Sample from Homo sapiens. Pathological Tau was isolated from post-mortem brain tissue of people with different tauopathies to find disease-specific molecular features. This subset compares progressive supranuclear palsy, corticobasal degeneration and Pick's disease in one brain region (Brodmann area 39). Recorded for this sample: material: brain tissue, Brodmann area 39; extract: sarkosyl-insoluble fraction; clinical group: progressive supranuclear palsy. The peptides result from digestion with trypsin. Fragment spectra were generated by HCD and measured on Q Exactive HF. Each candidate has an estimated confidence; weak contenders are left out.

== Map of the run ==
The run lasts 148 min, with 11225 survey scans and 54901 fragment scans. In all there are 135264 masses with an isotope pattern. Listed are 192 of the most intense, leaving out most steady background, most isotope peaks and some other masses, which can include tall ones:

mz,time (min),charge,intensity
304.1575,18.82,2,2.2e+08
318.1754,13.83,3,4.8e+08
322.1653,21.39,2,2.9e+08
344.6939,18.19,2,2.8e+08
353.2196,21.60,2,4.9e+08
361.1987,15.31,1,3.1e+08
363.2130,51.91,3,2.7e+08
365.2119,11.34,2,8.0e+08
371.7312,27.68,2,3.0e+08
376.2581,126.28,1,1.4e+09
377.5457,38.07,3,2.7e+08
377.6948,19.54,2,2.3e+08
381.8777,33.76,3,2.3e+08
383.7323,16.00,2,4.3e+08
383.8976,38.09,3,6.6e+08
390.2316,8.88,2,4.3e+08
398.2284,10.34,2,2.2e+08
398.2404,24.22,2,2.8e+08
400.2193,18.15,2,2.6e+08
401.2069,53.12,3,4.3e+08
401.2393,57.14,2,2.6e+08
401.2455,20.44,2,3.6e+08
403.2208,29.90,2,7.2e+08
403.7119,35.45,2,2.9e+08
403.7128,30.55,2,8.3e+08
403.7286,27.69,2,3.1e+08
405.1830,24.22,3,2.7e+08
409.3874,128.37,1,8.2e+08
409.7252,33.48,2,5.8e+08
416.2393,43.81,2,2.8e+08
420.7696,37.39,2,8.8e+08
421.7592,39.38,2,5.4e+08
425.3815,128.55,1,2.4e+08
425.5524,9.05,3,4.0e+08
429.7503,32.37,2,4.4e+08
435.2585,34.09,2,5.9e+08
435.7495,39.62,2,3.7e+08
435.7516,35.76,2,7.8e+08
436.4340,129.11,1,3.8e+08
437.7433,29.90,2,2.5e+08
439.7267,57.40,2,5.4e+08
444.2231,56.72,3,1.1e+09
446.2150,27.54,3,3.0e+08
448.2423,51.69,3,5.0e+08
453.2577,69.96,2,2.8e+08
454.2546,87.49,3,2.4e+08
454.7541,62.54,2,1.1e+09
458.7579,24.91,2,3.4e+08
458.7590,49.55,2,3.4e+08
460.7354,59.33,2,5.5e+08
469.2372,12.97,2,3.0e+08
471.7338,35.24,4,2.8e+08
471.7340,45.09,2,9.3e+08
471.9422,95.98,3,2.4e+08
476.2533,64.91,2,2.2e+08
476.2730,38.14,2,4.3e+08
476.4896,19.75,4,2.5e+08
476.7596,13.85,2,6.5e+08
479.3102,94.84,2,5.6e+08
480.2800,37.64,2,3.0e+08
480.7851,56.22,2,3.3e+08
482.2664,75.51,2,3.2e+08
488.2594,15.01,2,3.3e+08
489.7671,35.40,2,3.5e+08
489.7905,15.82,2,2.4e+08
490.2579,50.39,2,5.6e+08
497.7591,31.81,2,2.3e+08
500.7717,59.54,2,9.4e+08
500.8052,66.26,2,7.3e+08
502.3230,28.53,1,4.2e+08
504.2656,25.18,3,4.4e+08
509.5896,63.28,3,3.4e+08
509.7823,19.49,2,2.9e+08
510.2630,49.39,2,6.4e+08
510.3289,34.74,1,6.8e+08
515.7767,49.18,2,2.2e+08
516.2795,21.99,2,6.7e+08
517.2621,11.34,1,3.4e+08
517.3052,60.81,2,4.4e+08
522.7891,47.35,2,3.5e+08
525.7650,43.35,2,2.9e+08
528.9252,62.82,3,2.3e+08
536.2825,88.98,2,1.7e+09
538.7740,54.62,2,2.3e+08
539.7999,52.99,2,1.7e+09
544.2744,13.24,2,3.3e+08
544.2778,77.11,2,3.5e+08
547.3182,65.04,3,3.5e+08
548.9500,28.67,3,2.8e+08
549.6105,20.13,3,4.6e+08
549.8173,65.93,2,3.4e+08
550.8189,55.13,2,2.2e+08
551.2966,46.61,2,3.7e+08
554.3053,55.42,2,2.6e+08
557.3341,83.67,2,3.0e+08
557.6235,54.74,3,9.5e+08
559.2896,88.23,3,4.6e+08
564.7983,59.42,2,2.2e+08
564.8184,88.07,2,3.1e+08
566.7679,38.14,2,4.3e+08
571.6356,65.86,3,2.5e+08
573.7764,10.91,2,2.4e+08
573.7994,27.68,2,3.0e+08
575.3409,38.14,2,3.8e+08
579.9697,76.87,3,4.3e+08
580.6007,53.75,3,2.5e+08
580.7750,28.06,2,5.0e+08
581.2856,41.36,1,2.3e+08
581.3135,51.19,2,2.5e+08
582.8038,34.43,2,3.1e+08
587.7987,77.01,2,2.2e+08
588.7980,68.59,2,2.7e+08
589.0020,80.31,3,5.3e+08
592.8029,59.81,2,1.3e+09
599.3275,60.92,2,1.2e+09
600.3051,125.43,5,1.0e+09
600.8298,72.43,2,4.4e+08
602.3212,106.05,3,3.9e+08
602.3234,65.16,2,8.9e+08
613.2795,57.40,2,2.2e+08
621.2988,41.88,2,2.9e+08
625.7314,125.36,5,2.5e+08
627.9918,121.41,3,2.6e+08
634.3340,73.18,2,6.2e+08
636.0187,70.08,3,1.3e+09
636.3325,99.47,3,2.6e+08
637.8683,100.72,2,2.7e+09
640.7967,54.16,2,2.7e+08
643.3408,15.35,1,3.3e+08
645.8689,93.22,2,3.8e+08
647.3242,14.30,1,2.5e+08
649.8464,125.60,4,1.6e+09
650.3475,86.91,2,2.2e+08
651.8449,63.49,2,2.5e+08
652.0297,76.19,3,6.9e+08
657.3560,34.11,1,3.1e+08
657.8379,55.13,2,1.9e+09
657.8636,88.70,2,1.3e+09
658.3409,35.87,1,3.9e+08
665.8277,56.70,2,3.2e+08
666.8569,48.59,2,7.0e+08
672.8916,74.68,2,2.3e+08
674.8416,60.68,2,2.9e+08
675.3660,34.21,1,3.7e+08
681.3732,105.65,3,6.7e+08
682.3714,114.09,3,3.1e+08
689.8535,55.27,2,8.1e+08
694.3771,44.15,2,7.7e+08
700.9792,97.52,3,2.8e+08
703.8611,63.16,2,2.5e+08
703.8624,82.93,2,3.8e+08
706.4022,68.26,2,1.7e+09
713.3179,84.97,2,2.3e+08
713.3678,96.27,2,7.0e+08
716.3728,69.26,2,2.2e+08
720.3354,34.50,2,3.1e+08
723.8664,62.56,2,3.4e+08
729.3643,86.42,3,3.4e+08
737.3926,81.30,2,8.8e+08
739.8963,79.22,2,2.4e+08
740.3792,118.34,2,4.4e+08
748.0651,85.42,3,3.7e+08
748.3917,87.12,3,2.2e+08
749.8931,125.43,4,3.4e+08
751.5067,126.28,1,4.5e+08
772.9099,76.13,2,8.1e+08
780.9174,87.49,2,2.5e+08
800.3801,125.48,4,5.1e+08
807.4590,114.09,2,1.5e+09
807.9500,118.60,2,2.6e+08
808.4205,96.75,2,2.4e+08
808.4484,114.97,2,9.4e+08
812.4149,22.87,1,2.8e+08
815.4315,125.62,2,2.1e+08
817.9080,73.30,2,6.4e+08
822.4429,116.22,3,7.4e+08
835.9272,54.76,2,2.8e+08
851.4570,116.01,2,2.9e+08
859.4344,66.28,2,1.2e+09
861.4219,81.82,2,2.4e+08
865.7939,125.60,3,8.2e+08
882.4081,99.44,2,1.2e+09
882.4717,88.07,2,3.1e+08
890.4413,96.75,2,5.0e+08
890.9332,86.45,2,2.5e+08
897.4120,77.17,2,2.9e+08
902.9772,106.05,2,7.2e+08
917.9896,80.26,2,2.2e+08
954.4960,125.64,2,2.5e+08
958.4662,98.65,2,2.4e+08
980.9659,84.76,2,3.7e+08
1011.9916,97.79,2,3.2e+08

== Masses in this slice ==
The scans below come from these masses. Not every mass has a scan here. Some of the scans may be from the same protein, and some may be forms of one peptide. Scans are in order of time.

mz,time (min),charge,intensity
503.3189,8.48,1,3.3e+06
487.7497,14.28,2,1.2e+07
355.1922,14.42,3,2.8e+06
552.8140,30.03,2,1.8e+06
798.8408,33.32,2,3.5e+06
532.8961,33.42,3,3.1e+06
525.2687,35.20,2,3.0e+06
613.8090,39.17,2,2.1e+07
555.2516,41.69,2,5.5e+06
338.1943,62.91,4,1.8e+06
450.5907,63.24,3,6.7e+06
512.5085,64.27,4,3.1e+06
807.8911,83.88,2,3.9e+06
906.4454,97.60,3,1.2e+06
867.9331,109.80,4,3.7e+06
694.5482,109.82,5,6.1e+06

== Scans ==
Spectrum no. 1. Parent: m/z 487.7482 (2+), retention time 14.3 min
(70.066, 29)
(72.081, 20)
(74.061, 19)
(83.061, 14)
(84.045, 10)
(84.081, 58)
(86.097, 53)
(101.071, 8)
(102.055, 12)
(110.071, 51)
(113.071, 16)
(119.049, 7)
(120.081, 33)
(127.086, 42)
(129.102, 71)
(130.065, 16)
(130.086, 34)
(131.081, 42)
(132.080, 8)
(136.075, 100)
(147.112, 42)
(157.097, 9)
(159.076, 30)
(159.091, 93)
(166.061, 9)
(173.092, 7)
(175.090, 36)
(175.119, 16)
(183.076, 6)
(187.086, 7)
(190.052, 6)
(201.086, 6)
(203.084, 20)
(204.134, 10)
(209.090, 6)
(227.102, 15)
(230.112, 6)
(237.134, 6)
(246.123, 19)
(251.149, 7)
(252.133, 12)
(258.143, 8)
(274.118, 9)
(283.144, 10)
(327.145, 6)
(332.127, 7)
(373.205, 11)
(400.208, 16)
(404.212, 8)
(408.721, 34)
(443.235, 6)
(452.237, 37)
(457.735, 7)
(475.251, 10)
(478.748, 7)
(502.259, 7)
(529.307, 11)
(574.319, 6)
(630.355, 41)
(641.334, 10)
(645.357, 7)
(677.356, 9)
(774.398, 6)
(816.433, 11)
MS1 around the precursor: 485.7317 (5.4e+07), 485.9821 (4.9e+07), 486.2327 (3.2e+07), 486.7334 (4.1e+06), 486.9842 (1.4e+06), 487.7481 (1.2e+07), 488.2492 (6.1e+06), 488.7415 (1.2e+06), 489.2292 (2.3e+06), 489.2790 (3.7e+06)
Peaks accounted for: 147.112 [y1 +K], 373.205 [y3 +PE], 529.307 [y4 +R], 630.355 [y5 +T], 129.102 [y1-H2O], 130.086 [y1-NH3], 258.143 [y2-H2O], 101.071 [a1], 230.112 [a2], 478.748 [parent-H2O(2+)], 70.066 [imm. P], 74.061 [imm. T], 84.045 [imm. E-H2O], 84.081 [imm. K-NH3], 102.055 [imm. E]
Top hit: QESTRPEK 98%
From: Tripartite motif-containing protein 55 (TRIM55, Q9BYV6)

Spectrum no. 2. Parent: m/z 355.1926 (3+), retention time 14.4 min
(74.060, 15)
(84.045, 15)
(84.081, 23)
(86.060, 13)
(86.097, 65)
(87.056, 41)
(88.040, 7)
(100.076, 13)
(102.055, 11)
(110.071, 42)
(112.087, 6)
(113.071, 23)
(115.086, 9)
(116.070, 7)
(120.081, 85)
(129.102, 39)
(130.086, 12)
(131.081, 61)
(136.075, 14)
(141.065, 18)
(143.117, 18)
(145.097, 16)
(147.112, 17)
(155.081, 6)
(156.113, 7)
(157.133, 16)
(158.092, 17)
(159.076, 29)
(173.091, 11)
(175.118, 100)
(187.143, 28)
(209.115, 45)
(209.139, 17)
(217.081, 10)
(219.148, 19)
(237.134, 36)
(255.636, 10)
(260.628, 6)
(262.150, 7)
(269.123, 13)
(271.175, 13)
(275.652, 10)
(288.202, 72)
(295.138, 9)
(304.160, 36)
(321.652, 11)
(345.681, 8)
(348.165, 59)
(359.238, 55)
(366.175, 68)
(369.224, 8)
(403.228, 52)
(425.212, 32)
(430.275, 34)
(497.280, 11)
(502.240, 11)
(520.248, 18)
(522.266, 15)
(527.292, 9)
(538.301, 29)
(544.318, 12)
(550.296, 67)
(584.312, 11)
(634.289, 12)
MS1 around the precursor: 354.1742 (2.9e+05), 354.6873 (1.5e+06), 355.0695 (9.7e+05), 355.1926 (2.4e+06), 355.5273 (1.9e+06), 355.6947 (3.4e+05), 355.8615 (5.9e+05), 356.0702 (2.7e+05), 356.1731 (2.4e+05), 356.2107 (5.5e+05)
Peaks accounted for: 175.118 [y1 +R], 288.202 [y2 +I], 359.238 [y3 +A], 430.275 [y4 +A], 544.318 [y5 +N], 237.134 [b2 +HV], 366.175 [b3 +E], 520.248 [b5 +PG], 260.628 [b5(2+)], 634.289 [b6 +N], 158.092 [y1-NH3], 271.175 [y2-NH3], 527.292 [y5-NH3], 584.312 [y6-NH3], 348.165 [b3-H2O], 502.240 [b5-H2O], 209.139 [a2], 155.081 [int(PG)], 269.123 [int(PGN)], 84.045 [imm. E-H2O], 86.097 [imm. L/I], 87.056 [imm. N], 102.055 [imm. E], 110.071 [imm. H], 112.087 [imm. R-NH3]
Top hit: HVEPGNAAIR 99%
From: Hydroxyacylglutathione hydrolase, mitochondrial (HAGH, Q16775)

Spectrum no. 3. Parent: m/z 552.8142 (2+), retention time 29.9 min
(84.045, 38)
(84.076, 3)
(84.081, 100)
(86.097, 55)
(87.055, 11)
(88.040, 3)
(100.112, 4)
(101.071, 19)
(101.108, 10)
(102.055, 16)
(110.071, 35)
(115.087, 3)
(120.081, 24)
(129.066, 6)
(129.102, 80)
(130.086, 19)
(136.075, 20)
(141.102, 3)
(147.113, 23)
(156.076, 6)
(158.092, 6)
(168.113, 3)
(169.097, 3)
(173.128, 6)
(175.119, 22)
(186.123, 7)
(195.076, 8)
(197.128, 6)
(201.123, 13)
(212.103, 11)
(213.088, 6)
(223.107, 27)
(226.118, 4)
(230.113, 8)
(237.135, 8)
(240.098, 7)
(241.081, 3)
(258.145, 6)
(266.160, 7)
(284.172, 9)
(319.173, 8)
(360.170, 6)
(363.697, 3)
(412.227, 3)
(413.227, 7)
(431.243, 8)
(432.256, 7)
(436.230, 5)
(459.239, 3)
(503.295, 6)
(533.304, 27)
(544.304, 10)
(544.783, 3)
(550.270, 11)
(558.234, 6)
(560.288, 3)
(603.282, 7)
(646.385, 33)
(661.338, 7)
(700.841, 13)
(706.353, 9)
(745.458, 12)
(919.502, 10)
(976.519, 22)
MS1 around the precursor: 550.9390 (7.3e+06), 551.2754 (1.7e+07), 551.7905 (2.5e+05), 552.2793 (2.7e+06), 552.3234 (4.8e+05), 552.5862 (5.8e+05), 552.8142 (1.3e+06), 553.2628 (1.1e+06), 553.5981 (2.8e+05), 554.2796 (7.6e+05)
Peaks accounted for: 175.119 [y1 +R], 319.173 [y3 +SG], 432.256 [y4 +L], 533.304 [y5 +T], 646.385 [y6 +L], 158.092 [y1-NH3], 86.097 [imm. L/I]
Top hit: SAGSRLTLSGR 80%
From: Atrial natriuretic peptide receptor 1 (NPR1, P16066), if the peptide is right

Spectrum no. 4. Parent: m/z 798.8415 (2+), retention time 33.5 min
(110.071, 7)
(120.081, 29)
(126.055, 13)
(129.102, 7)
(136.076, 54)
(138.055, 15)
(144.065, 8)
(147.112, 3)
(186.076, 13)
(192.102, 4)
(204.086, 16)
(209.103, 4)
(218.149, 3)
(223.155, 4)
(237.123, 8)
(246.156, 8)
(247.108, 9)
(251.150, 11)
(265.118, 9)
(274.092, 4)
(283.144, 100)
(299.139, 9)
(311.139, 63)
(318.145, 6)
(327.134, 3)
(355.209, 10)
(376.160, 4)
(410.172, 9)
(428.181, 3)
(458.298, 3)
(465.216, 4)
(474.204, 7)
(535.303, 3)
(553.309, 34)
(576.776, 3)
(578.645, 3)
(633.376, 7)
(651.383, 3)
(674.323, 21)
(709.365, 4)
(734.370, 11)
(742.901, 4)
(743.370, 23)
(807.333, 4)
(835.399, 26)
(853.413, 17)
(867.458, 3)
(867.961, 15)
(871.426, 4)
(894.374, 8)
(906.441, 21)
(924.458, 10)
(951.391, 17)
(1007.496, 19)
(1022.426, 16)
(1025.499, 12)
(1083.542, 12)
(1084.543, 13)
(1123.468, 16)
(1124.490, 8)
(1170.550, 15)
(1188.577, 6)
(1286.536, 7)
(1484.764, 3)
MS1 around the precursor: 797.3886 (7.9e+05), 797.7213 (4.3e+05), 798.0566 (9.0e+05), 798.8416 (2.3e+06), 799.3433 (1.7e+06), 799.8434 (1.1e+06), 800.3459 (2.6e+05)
Peaks accounted for: 147.112 [y1 +K], 218.149 [y2 +A], 355.209 [y3 +H], 553.309 [y5 +PT], 807.333 [y7 +SS[+79.9663]], 894.374 [y8 +S], 951.391 [y9 +G], 1022.426 [y10 +A], 1123.468 [y11 +T], 1286.536 [y12 +Y], 311.139 [b2 +FY], 474.204 [b3 +Y], 129.102 [y1-H2O], 535.303 [y5-H2O], 709.365 [y7-H3PO4], 853.413 [y9-H3PO4], 924.458 [y10-H3PO4], 1025.499 [y11-H3PO4], 283.144 [a2], 209.103 [int(HA)], 237.123 [int(YT-CO)], 247.108 [int(YT-H2O)], 265.118 [int(YT)], 299.139 [int(YY-CO)], 327.134 [int(YY)], 410.172 [int(YYT-H2O)], 428.181 [int(YYT)], 110.071 [imm. H], 120.081 [imm. F], 136.076 [imm. Y]
Top hit: FYYTAGSSS[+79.9663]PTHAK 85% or FYYTAGSS[+79.9663]SPTHAK 10%
Same sequence; the site is what is uncertain.
From: Claudin-11 (CLDN11, O75508)

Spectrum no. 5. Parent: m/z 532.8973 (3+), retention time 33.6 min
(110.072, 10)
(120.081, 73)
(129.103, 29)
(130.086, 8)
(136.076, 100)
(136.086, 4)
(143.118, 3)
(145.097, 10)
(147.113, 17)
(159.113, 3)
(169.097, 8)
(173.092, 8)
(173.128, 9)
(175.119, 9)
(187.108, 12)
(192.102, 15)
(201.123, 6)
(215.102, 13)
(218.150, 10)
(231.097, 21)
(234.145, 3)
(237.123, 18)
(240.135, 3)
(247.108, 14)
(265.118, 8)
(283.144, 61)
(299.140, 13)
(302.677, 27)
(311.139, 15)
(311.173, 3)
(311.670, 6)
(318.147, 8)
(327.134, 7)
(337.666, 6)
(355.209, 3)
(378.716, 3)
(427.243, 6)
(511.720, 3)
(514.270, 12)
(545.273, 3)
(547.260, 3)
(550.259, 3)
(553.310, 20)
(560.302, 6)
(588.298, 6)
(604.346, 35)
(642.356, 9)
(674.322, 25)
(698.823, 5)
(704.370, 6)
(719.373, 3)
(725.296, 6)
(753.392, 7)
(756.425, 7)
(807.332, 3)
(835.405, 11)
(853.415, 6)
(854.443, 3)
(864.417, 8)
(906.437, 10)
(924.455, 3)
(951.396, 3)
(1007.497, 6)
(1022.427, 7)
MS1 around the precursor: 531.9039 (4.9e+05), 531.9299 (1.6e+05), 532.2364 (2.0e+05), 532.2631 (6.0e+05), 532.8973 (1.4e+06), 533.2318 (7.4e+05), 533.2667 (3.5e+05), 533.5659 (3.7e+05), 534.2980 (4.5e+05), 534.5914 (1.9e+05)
Same neutral mass as scan 4, in a different charge state and at about the same time. Recurring here: scan 4's b2, y1, y2, y3, y5, y9 and y10.
Peaks accounted for: 147.113 [y1 +K], 218.150 [y2 +A], 355.209 [y3 +H], 553.310 [y5 +PT], 951.396 [y9], 1022.427 [y10 +A], 511.720 [y10(2+)], 311.139 [b2 +FY], 129.103 [y1-H2O], 130.086 [y1-NH3], 201.123 [y2-NH3], 311.670 [y6-H3PO4(2+)], 853.415 [y9-H3PO4], 924.455 [y10-H3PO4], 283.144 [a2], 145.097 [int(TA-CO)], 173.092 [int(TA)], 237.123 [int(YT-CO)], 247.108 [int(YT-H2O)], 265.118 [int(YT)], 299.140 [int(YY-CO)], 327.134 [int(YY)], 110.072 [imm. H], 120.081 [imm. F], 136.076 [imm. Y]
Top hit: FYYTAGSSS[+79.9663]PTHAK 90%
From: Claudin-11 (CLDN11, O75508)

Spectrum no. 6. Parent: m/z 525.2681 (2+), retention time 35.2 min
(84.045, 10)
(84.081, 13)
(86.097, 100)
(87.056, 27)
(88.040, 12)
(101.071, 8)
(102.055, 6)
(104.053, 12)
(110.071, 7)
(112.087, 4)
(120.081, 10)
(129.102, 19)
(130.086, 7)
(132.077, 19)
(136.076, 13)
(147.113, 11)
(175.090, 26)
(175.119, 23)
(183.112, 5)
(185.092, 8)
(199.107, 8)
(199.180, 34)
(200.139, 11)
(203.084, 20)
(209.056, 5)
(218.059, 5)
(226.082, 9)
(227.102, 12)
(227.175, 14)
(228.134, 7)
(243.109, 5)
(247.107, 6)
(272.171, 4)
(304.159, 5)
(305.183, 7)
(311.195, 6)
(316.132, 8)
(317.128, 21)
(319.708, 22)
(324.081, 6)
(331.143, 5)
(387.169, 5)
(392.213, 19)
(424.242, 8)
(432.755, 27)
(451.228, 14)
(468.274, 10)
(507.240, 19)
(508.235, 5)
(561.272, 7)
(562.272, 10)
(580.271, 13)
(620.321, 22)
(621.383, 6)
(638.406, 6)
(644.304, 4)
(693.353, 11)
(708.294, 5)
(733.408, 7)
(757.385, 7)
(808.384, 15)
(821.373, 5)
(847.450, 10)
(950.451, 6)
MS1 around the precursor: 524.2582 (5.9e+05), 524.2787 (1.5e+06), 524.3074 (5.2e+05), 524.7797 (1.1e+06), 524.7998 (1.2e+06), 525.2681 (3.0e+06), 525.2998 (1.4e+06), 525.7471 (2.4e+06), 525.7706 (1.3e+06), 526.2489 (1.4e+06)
Peaks accounted for: 147.113 [y1 +K], 305.183 [y3 +GT], 392.213 [y4 +S], 507.240 [y5 +D], 620.321 [y6 +I], 733.408 [y7 +L], 847.450 [y8 +N], 950.451 [y9 +C], 203.084 [b2 +VC], 317.128 [b3 +N], 129.102 [y1-H2O], 130.086 [y1-NH3], 175.090 [a2], 331.143 [int(CNL)], 84.081 [imm. K-NH3], 86.097 [imm. L/I], 87.056 [imm. N], 88.040 [imm. D]
Top hit: VCNLIDSGTK 99%
From: Methylmalonate-semialdehyde/malonate-semialdehyde dehydrogenase [acylating], mitochondrial (ALDH6A1, Q02252)
Further peaks fit a co-eluting peptide: NQDLEFER, charge 2, m/z 525.75; its peaks: 175.119 [y1], 243.109 [b2], 304.159 [y2], 451.228 [y3], 580.271 [y4], 693.353 [y5], 808.384 [y6]

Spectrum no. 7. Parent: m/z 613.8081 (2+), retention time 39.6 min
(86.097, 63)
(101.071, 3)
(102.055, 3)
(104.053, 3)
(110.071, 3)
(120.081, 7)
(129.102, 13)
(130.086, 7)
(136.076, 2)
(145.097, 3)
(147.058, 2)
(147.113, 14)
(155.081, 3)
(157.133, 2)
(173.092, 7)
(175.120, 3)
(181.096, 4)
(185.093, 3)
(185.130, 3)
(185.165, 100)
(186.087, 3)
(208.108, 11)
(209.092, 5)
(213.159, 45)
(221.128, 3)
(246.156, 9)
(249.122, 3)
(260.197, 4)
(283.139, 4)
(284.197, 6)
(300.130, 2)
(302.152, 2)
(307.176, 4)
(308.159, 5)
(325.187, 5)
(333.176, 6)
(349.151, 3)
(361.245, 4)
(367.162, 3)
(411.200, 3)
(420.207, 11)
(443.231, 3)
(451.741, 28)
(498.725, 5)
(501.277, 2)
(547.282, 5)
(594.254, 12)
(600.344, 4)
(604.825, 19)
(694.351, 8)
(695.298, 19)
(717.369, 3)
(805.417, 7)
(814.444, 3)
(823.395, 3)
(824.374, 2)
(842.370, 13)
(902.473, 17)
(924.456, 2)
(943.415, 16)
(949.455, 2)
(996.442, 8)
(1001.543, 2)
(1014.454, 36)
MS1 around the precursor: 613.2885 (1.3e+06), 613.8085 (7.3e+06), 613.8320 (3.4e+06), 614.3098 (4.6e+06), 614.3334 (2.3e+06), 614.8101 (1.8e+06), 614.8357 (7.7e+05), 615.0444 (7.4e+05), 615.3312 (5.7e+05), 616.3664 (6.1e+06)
Peaks accounted for: -
Top hit: unidentified

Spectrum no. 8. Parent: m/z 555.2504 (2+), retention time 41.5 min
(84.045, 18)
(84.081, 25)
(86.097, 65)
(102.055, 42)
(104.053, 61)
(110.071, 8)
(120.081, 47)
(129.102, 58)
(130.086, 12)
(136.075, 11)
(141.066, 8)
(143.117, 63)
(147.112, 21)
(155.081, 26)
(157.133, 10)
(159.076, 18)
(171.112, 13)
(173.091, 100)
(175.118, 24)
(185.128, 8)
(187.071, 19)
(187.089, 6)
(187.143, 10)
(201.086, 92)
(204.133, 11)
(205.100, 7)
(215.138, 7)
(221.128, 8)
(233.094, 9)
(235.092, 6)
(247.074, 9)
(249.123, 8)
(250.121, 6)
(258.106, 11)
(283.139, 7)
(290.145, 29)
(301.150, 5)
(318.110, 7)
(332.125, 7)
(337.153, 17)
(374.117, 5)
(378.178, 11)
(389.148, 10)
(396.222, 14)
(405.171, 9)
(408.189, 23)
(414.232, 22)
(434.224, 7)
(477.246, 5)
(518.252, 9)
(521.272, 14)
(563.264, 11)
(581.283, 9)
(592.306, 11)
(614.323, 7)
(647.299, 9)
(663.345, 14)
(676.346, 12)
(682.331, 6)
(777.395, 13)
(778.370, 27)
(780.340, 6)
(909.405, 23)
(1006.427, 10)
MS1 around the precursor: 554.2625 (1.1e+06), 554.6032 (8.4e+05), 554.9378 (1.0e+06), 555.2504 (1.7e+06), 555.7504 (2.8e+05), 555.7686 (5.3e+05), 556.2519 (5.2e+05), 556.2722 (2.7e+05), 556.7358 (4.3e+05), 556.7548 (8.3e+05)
Peaks accounted for: 147.112 [y1 +K], 250.121 [y2 +C], 337.153 [y3 +S], 408.189 [y4 +A], 521.272 [y5 +I], 592.306 [y6 +A], 663.345 [y7 +A], 778.370 [y8 +D], 909.405 [y9 +M], 201.086 [b2 +AE], 332.125 [b3 +M], 129.102 [y1-H2O], 130.086 [y1-NH3], 233.094 [y2-NH3], 173.091 [a2], 141.066 [int(AS-H2O)], 157.133 [int(AI-CO)], 159.076 [int(AS)], 185.128 [int(AI)], 187.071 [int(DA)], 247.074 [int(MD)], 258.106 [int(DAA)], 318.110 [int(MDA)], 389.148 [int(MDAA)], 84.045 [imm. E-H2O], 84.081 [imm. K-NH3], 86.097 [imm. L/I], 102.055 [imm. E], 104.053 [imm. M]
Top hit: AEMDAAIASCK 99%
From: Methylmalonate-semialdehyde/malonate-semialdehyde dehydrogenase [acylating], mitochondrial (ALDH6A1, Q02252)

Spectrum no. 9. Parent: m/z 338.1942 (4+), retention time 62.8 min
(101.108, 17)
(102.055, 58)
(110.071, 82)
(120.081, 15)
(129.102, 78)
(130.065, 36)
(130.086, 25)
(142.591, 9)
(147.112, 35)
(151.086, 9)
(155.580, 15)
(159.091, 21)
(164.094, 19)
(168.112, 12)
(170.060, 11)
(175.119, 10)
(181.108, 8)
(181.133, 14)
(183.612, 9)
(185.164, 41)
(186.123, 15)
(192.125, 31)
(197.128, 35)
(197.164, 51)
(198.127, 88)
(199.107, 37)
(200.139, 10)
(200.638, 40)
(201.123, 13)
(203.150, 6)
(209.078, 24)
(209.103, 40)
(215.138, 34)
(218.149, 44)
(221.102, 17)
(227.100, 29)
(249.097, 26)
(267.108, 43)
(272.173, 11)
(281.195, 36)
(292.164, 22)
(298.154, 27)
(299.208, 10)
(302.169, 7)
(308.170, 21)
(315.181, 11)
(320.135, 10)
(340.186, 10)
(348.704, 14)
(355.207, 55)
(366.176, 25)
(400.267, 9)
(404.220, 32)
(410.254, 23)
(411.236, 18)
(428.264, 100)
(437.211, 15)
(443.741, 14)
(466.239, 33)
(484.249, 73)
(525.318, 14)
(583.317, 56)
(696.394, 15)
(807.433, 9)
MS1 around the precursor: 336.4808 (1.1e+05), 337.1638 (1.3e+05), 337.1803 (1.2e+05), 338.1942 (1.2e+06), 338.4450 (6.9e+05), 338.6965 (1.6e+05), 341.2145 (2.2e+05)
Peaks accounted for: 147.112 [y1 +K], 218.149 [y2 +A], 355.207 [y3 +H], 484.249 [y4 +E], 583.317 [y5 +V], 292.164 [y5(2+)], 696.394 [y6 +L], 348.704 [y6(2+)], 308.170 [y8(3+) +PE], 315.181 [b2 +KW], 428.264 [b3 +L], 525.318 [b4 +P], 129.102 [y1-H2O], 130.086 [y1-NH3], 200.139 [y2-H2O], 201.123 [y2-NH3], 466.239 [y4-H2O], 807.433 [y7-H2O], 404.220 [y7-H2O(2+)], 298.154 [b2-NH3], 410.254 [b3-H2O], 411.236 [b3-NH3], 101.108 [a1], 400.267 [a3], 181.108 [int(HA-CO)], 199.107 [int(PE-CO)], 209.103 [int(HA)], 227.100 [int(PE)], 249.097 [int(EH-H2O)], 267.108 [int(EH)], 340.186 [int(LPE)], 366.176 [int(VEH)], 437.211 [int(VEHA)], 102.055 [imm. E], 110.071 [imm. H], 159.091 [imm. W]
Top hit: KWLPELVEHAK 99%
From: Methylmalonate-semialdehyde/malonate-semialdehyde dehydrogenase [acylating], mitochondrial (ALDH6A1, Q02252)

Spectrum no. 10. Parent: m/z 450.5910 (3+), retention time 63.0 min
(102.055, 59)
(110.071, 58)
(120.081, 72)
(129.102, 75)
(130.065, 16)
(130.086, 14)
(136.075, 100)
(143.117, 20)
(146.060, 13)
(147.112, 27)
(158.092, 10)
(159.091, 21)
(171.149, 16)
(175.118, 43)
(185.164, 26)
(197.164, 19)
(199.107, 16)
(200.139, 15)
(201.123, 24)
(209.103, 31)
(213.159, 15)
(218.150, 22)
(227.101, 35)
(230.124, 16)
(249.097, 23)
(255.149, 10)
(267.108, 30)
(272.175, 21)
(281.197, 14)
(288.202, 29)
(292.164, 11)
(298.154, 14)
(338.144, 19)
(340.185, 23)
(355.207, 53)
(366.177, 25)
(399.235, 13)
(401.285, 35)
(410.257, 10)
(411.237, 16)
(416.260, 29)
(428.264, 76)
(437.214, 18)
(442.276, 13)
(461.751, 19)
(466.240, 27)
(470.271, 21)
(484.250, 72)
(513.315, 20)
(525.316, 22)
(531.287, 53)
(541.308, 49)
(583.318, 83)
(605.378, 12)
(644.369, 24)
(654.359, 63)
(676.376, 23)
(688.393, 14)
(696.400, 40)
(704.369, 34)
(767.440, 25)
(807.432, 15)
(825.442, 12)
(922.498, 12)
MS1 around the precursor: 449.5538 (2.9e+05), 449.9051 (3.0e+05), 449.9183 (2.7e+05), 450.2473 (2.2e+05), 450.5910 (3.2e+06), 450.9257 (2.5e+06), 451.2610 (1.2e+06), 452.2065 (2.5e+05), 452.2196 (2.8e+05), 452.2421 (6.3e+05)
Same neutral mass as scan 9, in a different charge state and at about the same time. Shared peaks include that scan's b4, y1, y2, y3, y4, y5, y5(2+) and y6.
Peaks accounted for: 147.112 [y1 +K], 218.150 [y2 +A], 355.207 [y3 +H], 484.250 [y4 +E], 583.318 [y5 +V], 292.164 [y5(2+)], 696.400 [y6 +L], 825.442 [y7 +E], 922.498 [y8 +P], 461.751 [y8(2+)], 158.092 [b2(2+) +KW], 428.264 [b3 +L], 525.316 [b4 +P], 654.359 [b5 +E], 767.440 [b6 +L], 129.102 [y1-H2O], 130.086 [y1-NH3], 200.139 [y2-H2O], 201.123 [y2-NH3], 466.240 [y4-H2O], 807.432 [y7-H2O], 298.154 [b2-NH3], 410.257 [b3-H2O], 411.237 [b3-NH3], 338.144 [int(EHA)], 340.185 [int(LPE)], 366.177 [int(VEH)], 437.214 [int(VEHA)], 102.055 [imm. E], 110.071 [imm. H], 159.091 [imm. W]
Top hit: KWLPELVEHAK 99%
From: Methylmalonate-semialdehyde/malonate-semialdehyde dehydrogenase [acylating], mitochondrial (ALDH6A1, Q02252)

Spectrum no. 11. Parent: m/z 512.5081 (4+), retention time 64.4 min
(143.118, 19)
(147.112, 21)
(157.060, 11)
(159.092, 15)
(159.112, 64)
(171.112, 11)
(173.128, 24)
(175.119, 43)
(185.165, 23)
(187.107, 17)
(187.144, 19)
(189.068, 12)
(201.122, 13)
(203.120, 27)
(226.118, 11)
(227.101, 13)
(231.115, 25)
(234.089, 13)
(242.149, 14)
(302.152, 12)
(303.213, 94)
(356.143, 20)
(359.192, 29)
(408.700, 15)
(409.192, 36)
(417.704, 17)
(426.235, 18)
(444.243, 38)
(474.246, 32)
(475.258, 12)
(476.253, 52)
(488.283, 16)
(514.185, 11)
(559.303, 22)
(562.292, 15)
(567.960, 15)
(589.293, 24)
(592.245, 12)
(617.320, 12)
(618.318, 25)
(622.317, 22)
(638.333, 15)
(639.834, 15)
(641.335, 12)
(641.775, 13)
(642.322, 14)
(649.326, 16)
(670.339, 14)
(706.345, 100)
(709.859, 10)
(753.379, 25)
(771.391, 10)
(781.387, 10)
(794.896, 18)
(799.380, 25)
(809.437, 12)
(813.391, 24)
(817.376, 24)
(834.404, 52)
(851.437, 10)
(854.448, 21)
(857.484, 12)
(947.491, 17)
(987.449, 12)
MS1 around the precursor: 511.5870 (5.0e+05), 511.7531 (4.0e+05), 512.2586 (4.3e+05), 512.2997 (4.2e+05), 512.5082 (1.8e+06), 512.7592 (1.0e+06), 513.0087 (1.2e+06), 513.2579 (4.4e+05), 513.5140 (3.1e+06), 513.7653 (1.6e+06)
Peaks accounted for: 175.119 [y1 +R], 303.213 [y2 +K], 475.258 [y4 +GD], 159.092 [y4(3+)], 562.292 [y5 +S], 649.326 [y6 +S], 706.345 [y7 +G], 834.404 [y8 +Q], 417.704 [y8(2+)], 947.491 [y9 +L], 474.246 [y9(2+)], 559.303 [y11(2+) +GL], 444.243 [b4], 670.339 [b6 +PE], 799.380 [b7 +E], 987.449 [b9 +MG], 817.376 [y8-NH3], 408.700 [y8-H2O(2+)], 409.192 [y8-NH3(2+)], 426.235 [b4-H2O], 771.391 [a7], 143.118 [int(GL-CO)], 171.112 [int(GL)], 189.068 [int(MG)], 227.101 [int(PE)], 242.149 [int(LQ)], 302.152 [int(MGL)], 356.143 [int(PEE)]
Top hit: SDKLPEEMGLLQGSSGDKR 99%
From: Cell surface glycoprotein MUC18 (MCAM, P43121)

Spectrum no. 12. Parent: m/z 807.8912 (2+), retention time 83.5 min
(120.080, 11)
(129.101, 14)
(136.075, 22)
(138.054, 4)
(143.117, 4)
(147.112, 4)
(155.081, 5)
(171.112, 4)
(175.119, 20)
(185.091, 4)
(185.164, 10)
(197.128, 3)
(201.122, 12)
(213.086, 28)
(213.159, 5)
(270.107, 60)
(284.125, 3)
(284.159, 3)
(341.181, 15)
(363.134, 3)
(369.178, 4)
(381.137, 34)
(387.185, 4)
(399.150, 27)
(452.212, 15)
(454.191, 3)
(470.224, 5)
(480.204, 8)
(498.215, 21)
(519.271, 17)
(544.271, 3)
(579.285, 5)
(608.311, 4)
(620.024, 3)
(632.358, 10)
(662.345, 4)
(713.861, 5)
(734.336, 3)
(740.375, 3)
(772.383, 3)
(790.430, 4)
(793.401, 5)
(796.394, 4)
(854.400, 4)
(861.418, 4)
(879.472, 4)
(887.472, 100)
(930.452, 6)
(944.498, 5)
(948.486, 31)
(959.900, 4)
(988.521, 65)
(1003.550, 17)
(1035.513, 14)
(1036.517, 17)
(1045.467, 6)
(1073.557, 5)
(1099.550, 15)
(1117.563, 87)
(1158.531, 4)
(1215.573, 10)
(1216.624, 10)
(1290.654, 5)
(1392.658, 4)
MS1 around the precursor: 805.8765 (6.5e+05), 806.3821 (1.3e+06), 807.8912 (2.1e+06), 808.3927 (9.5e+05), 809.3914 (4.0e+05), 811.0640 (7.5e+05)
Peaks accounted for: 175.119 [y1 +R], 519.271 [y4 +QIC], 632.358 [y5 +I], 790.430 [y7 +SA], 887.472 [y8 +P], 988.521 [y9 +T], 1117.563 [y10 +E], 1216.624 [y11 +V], 284.125 [b3 +[+42.0106]-SGP], 399.150 [b4 +D], 498.215 [b5 +V], 1099.550 [y10-H2O], 381.137 [b4-H2O], 480.204 [b5-H2O], 470.224 [a5], 155.081 [int(GP)], 185.091 [int(PS)], 213.086 [int(PD)], 270.107 [int(GPD)], 369.178 [int(GPDV)]
Top hit: [+42.0106]-SGPDVETPSAIQICR 99%
From: Isoform 7 of Cytosolic acyl coenzyme A thioester hydrolase (ACOT7, O00154-7) (or a close relative)

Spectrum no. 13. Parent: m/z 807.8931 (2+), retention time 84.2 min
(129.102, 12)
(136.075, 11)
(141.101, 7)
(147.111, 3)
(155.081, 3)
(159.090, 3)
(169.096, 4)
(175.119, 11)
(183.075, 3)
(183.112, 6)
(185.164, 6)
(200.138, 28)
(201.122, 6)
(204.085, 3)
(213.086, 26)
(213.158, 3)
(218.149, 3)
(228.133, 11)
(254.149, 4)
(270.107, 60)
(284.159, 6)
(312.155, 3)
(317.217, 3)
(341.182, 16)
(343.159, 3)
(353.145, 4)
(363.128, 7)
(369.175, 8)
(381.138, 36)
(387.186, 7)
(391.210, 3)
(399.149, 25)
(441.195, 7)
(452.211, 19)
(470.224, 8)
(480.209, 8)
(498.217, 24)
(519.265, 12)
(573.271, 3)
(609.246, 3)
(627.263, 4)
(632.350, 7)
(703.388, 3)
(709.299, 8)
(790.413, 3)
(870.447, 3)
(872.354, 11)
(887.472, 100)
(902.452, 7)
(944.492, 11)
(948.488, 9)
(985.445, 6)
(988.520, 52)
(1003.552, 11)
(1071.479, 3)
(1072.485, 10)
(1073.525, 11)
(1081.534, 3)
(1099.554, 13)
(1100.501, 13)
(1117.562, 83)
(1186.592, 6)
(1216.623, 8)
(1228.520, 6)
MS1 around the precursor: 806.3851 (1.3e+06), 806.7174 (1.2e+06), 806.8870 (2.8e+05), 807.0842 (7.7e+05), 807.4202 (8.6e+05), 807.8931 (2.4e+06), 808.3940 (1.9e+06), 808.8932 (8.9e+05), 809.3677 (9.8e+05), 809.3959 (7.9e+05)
The same precursor as scan 12. The peaks in common include that scan's y1, y4, y5, y7, y8, y9, y10 and y11.
Peaks accounted for: 175.119 [y1 +R], 391.210 [y3 +IC], 519.265 [y4 +Q], 632.350 [y5 +I], 703.388 [y6 +A], 790.413 [y7 +S], 887.472 [y8 +P], 988.520 [y9 +T], 1117.562 [y10 +E], 1216.623 [y11 +V], 399.149 [b4], 498.217 [b5 +V], 627.263 [b6 +E], 870.447 [y8-NH3], 1099.554 [y10-H2O], 381.138 [b4-H2O], 480.209 [b5-H2O], 609.246 [b6-H2O], 470.224 [a5], 155.081 [int(GP)], 213.086 [int(PD)], 270.107 [int(GPD)], 312.155 [int(PDV)], 369.175 [int(GPDV)], 441.195 [int(PDVE)]
Top hit: [+42.0106]-SGPDVETPSAIQICR 99%
From: Isoform 7 of Cytosolic acyl coenzyme A thioester hydrolase (ACOT7, O00154-7) (or a close relative)

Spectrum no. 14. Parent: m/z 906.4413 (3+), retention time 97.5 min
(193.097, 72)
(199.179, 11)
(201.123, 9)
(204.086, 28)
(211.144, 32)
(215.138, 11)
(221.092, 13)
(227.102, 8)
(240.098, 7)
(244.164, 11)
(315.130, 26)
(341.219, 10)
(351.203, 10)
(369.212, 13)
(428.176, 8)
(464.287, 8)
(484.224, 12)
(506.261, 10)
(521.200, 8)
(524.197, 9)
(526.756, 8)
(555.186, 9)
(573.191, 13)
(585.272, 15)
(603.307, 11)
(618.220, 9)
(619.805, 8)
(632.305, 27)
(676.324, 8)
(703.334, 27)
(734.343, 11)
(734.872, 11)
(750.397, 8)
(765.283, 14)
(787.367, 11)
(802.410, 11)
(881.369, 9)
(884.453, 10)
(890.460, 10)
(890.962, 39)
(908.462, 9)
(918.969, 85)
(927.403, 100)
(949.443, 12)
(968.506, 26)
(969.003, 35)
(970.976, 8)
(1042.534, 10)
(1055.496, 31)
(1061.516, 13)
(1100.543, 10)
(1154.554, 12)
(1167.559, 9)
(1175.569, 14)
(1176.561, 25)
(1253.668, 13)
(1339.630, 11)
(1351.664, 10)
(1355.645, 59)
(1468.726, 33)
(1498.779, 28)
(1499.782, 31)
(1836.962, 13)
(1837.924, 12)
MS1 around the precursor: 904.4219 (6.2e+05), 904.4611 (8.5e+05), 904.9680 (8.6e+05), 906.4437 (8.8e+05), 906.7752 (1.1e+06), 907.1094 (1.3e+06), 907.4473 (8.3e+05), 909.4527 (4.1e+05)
Peaks accounted for: 484.224 [y3 +C[+71.0371]YK], 585.272 [y4 +T], 927.403 [y7 +PNM], 1055.496 [y8 +K], 1154.554 [y9 +V], 1355.645 [y11 +SN], 1468.726 [y12 +I], 734.872 [y12(2+)], 890.460 [y15(2+) +PTI], 1836.962 [y16 +G], 918.969 [y16(2+)], 968.506 [y17(2+) +V], 221.092 [b2 +GY], 521.200 [b5 +ENG], 881.369 [b8 +NFV], 1175.569 [y21-H2O(2+)], 618.220 [b6-NH3], 765.283 [b7-NH3], 193.097 [a2], 201.123 [int(IS)], 215.138 [int(TI)], 369.212 [int(GPTI)], 969.003 [y17(2+) iso1]
Top hit: GYENGNFVGPTIISNVKPNMTC[+71.0371]YK 75%
From: Methylmalonate-semialdehyde/malonate-semialdehyde dehydrogenase [acylating], mitochondrial (ALDH6A1, Q02252), if the peptide is right

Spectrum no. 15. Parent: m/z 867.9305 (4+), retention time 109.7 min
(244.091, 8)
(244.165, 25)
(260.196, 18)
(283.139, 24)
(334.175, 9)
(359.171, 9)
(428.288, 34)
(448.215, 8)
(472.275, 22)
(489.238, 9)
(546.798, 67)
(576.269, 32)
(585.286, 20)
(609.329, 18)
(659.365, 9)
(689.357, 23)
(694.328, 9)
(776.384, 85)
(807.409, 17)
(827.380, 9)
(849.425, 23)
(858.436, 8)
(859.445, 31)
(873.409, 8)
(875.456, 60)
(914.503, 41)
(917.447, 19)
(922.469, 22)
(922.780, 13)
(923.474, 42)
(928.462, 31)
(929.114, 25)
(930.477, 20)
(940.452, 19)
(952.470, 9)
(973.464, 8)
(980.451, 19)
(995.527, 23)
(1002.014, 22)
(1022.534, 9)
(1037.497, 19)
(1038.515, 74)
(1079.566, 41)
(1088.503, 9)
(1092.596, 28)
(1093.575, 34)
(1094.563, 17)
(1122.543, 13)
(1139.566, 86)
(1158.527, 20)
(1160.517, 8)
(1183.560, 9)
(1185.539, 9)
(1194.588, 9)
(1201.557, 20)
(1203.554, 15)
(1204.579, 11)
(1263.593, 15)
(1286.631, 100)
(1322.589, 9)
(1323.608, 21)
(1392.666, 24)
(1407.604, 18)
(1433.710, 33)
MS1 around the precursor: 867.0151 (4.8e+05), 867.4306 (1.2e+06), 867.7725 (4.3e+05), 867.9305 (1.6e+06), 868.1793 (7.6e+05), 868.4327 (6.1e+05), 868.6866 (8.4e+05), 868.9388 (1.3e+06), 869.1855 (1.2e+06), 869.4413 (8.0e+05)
Peaks accounted for: 260.196 [y2 +IK], 472.275 [y4 +PD], 609.329 [y5 +H], 827.380 [y7 +CD], 940.452 [y8 +I], 1201.557 [y10 +NF], 980.451 [y17(2+)], 1286.631 [y23(2+)], 1392.666 [y25(2+) +PD], 952.470 [y26(3+) +A], 1183.560 [y10-H2O], 1037.497 [b11-H2O]
Top hit: LLQDSGAPDGTLN[+0.9840]IIHGQHEAVNFICDHPDIK 50% or LLQDSGAPDGTLNIIHGQHEAVNFICDHPDIK at M+1 35%
Either deamidation, or the instrument picked a heavier isotope.
From: Methylmalonate-semialdehyde/malonate-semialdehyde dehydrogenase [acylating], mitochondrial (ALDH6A1, Q02252)

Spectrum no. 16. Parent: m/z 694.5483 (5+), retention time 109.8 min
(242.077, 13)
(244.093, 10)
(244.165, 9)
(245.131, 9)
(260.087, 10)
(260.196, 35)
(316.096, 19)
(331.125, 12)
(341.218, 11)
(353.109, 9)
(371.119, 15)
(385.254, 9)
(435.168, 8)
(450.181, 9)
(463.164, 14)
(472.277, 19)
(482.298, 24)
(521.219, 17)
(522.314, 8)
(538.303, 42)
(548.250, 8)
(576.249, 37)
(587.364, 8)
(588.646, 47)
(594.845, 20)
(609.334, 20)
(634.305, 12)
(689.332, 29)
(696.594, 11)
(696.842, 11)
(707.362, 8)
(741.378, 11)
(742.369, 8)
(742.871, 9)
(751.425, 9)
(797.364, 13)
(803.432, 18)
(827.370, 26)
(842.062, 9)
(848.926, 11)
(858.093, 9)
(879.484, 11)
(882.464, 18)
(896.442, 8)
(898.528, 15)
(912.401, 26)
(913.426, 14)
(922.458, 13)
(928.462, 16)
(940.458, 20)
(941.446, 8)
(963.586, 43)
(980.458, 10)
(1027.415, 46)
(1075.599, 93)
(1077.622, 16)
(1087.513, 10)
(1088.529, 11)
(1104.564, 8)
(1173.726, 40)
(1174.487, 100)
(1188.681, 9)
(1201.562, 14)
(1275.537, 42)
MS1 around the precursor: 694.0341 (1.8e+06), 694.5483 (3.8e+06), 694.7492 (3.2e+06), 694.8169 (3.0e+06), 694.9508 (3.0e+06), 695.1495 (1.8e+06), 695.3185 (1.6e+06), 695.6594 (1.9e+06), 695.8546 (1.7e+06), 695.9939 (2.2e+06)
Peaks accounted for: 260.196 [y2 +IK], 472.277 [y4 +PD], 609.334 [y5 +H], 827.370 [y7 +CD], 940.458 [y8 +I], 1087.513 [y9 +F], 1201.562 [y10 +N], 980.458 [y17(2+)], 928.462 [y25(3+)]
Top hit: LLQDSGAPDGTLNIIHGQHEAVNFICDHPDIK at M+1 85%
From: Methylmalonate-semialdehyde/malonate-semialdehyde dehydrogenase [acylating], mitochondrial (ALDH6A1, Q02252)

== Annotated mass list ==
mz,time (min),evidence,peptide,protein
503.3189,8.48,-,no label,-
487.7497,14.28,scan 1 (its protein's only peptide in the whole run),QESTRPEK,TRIM55 (rests on one peptide)
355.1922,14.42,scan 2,HVEPGNAAIR,HAGH
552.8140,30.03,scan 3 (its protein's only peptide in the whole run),SAGSRLTLSGR (uncertain),"NPR1, if the peptide is right (rests on one peptide)"
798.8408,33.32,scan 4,FYYTAGSSS[+79.9663]PTHAK (site uncertain),CLDN11
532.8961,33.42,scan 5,FYYTAGSSS[+79.9663]PTHAK,CLDN11
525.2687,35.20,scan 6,VCNLIDSGTK,ALDH6A1
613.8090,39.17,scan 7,no label,-
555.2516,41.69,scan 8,AEMDAAIASCK,ALDH6A1
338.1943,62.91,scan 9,KWLPELVEHAK,ALDH6A1
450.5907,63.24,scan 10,KWLPELVEHAK,ALDH6A1
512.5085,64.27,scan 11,SDKLPEEMGLLQGSSGDKR,MCAM
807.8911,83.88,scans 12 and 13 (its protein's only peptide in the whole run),[+42.0106]-SGPDVETPSAIQICR,ACOT7 (or a close relative) (rests on one peptide)
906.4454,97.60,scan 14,GYENGNFVGPTIISNVKPNMTC[+71.0371]YK (uncertain),"ALDH6A1, if the peptide is right"
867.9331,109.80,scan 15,LLQDSGAPDGTLN[+0.9840]IIHGQHEAVNFICDHPDIK (uncertain),ALDH6A1
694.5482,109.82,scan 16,LLQDSGAPDGTLNIIHGQHEAVNFICDHPDIK at M+1,ALDH6A1

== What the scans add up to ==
- Scans 6, 8, 9, 10, 15 and 16: 4 peptides of Methylmalonate-semialdehyde/malonate-semialdehyde dehydrogenase [acylating], mitochondrial (ALDH6A1, Q02252). These scans cover residues 77-87, 224-255, 331-341 and 367-376 of its 535 residues. Scan 14 may belong here too.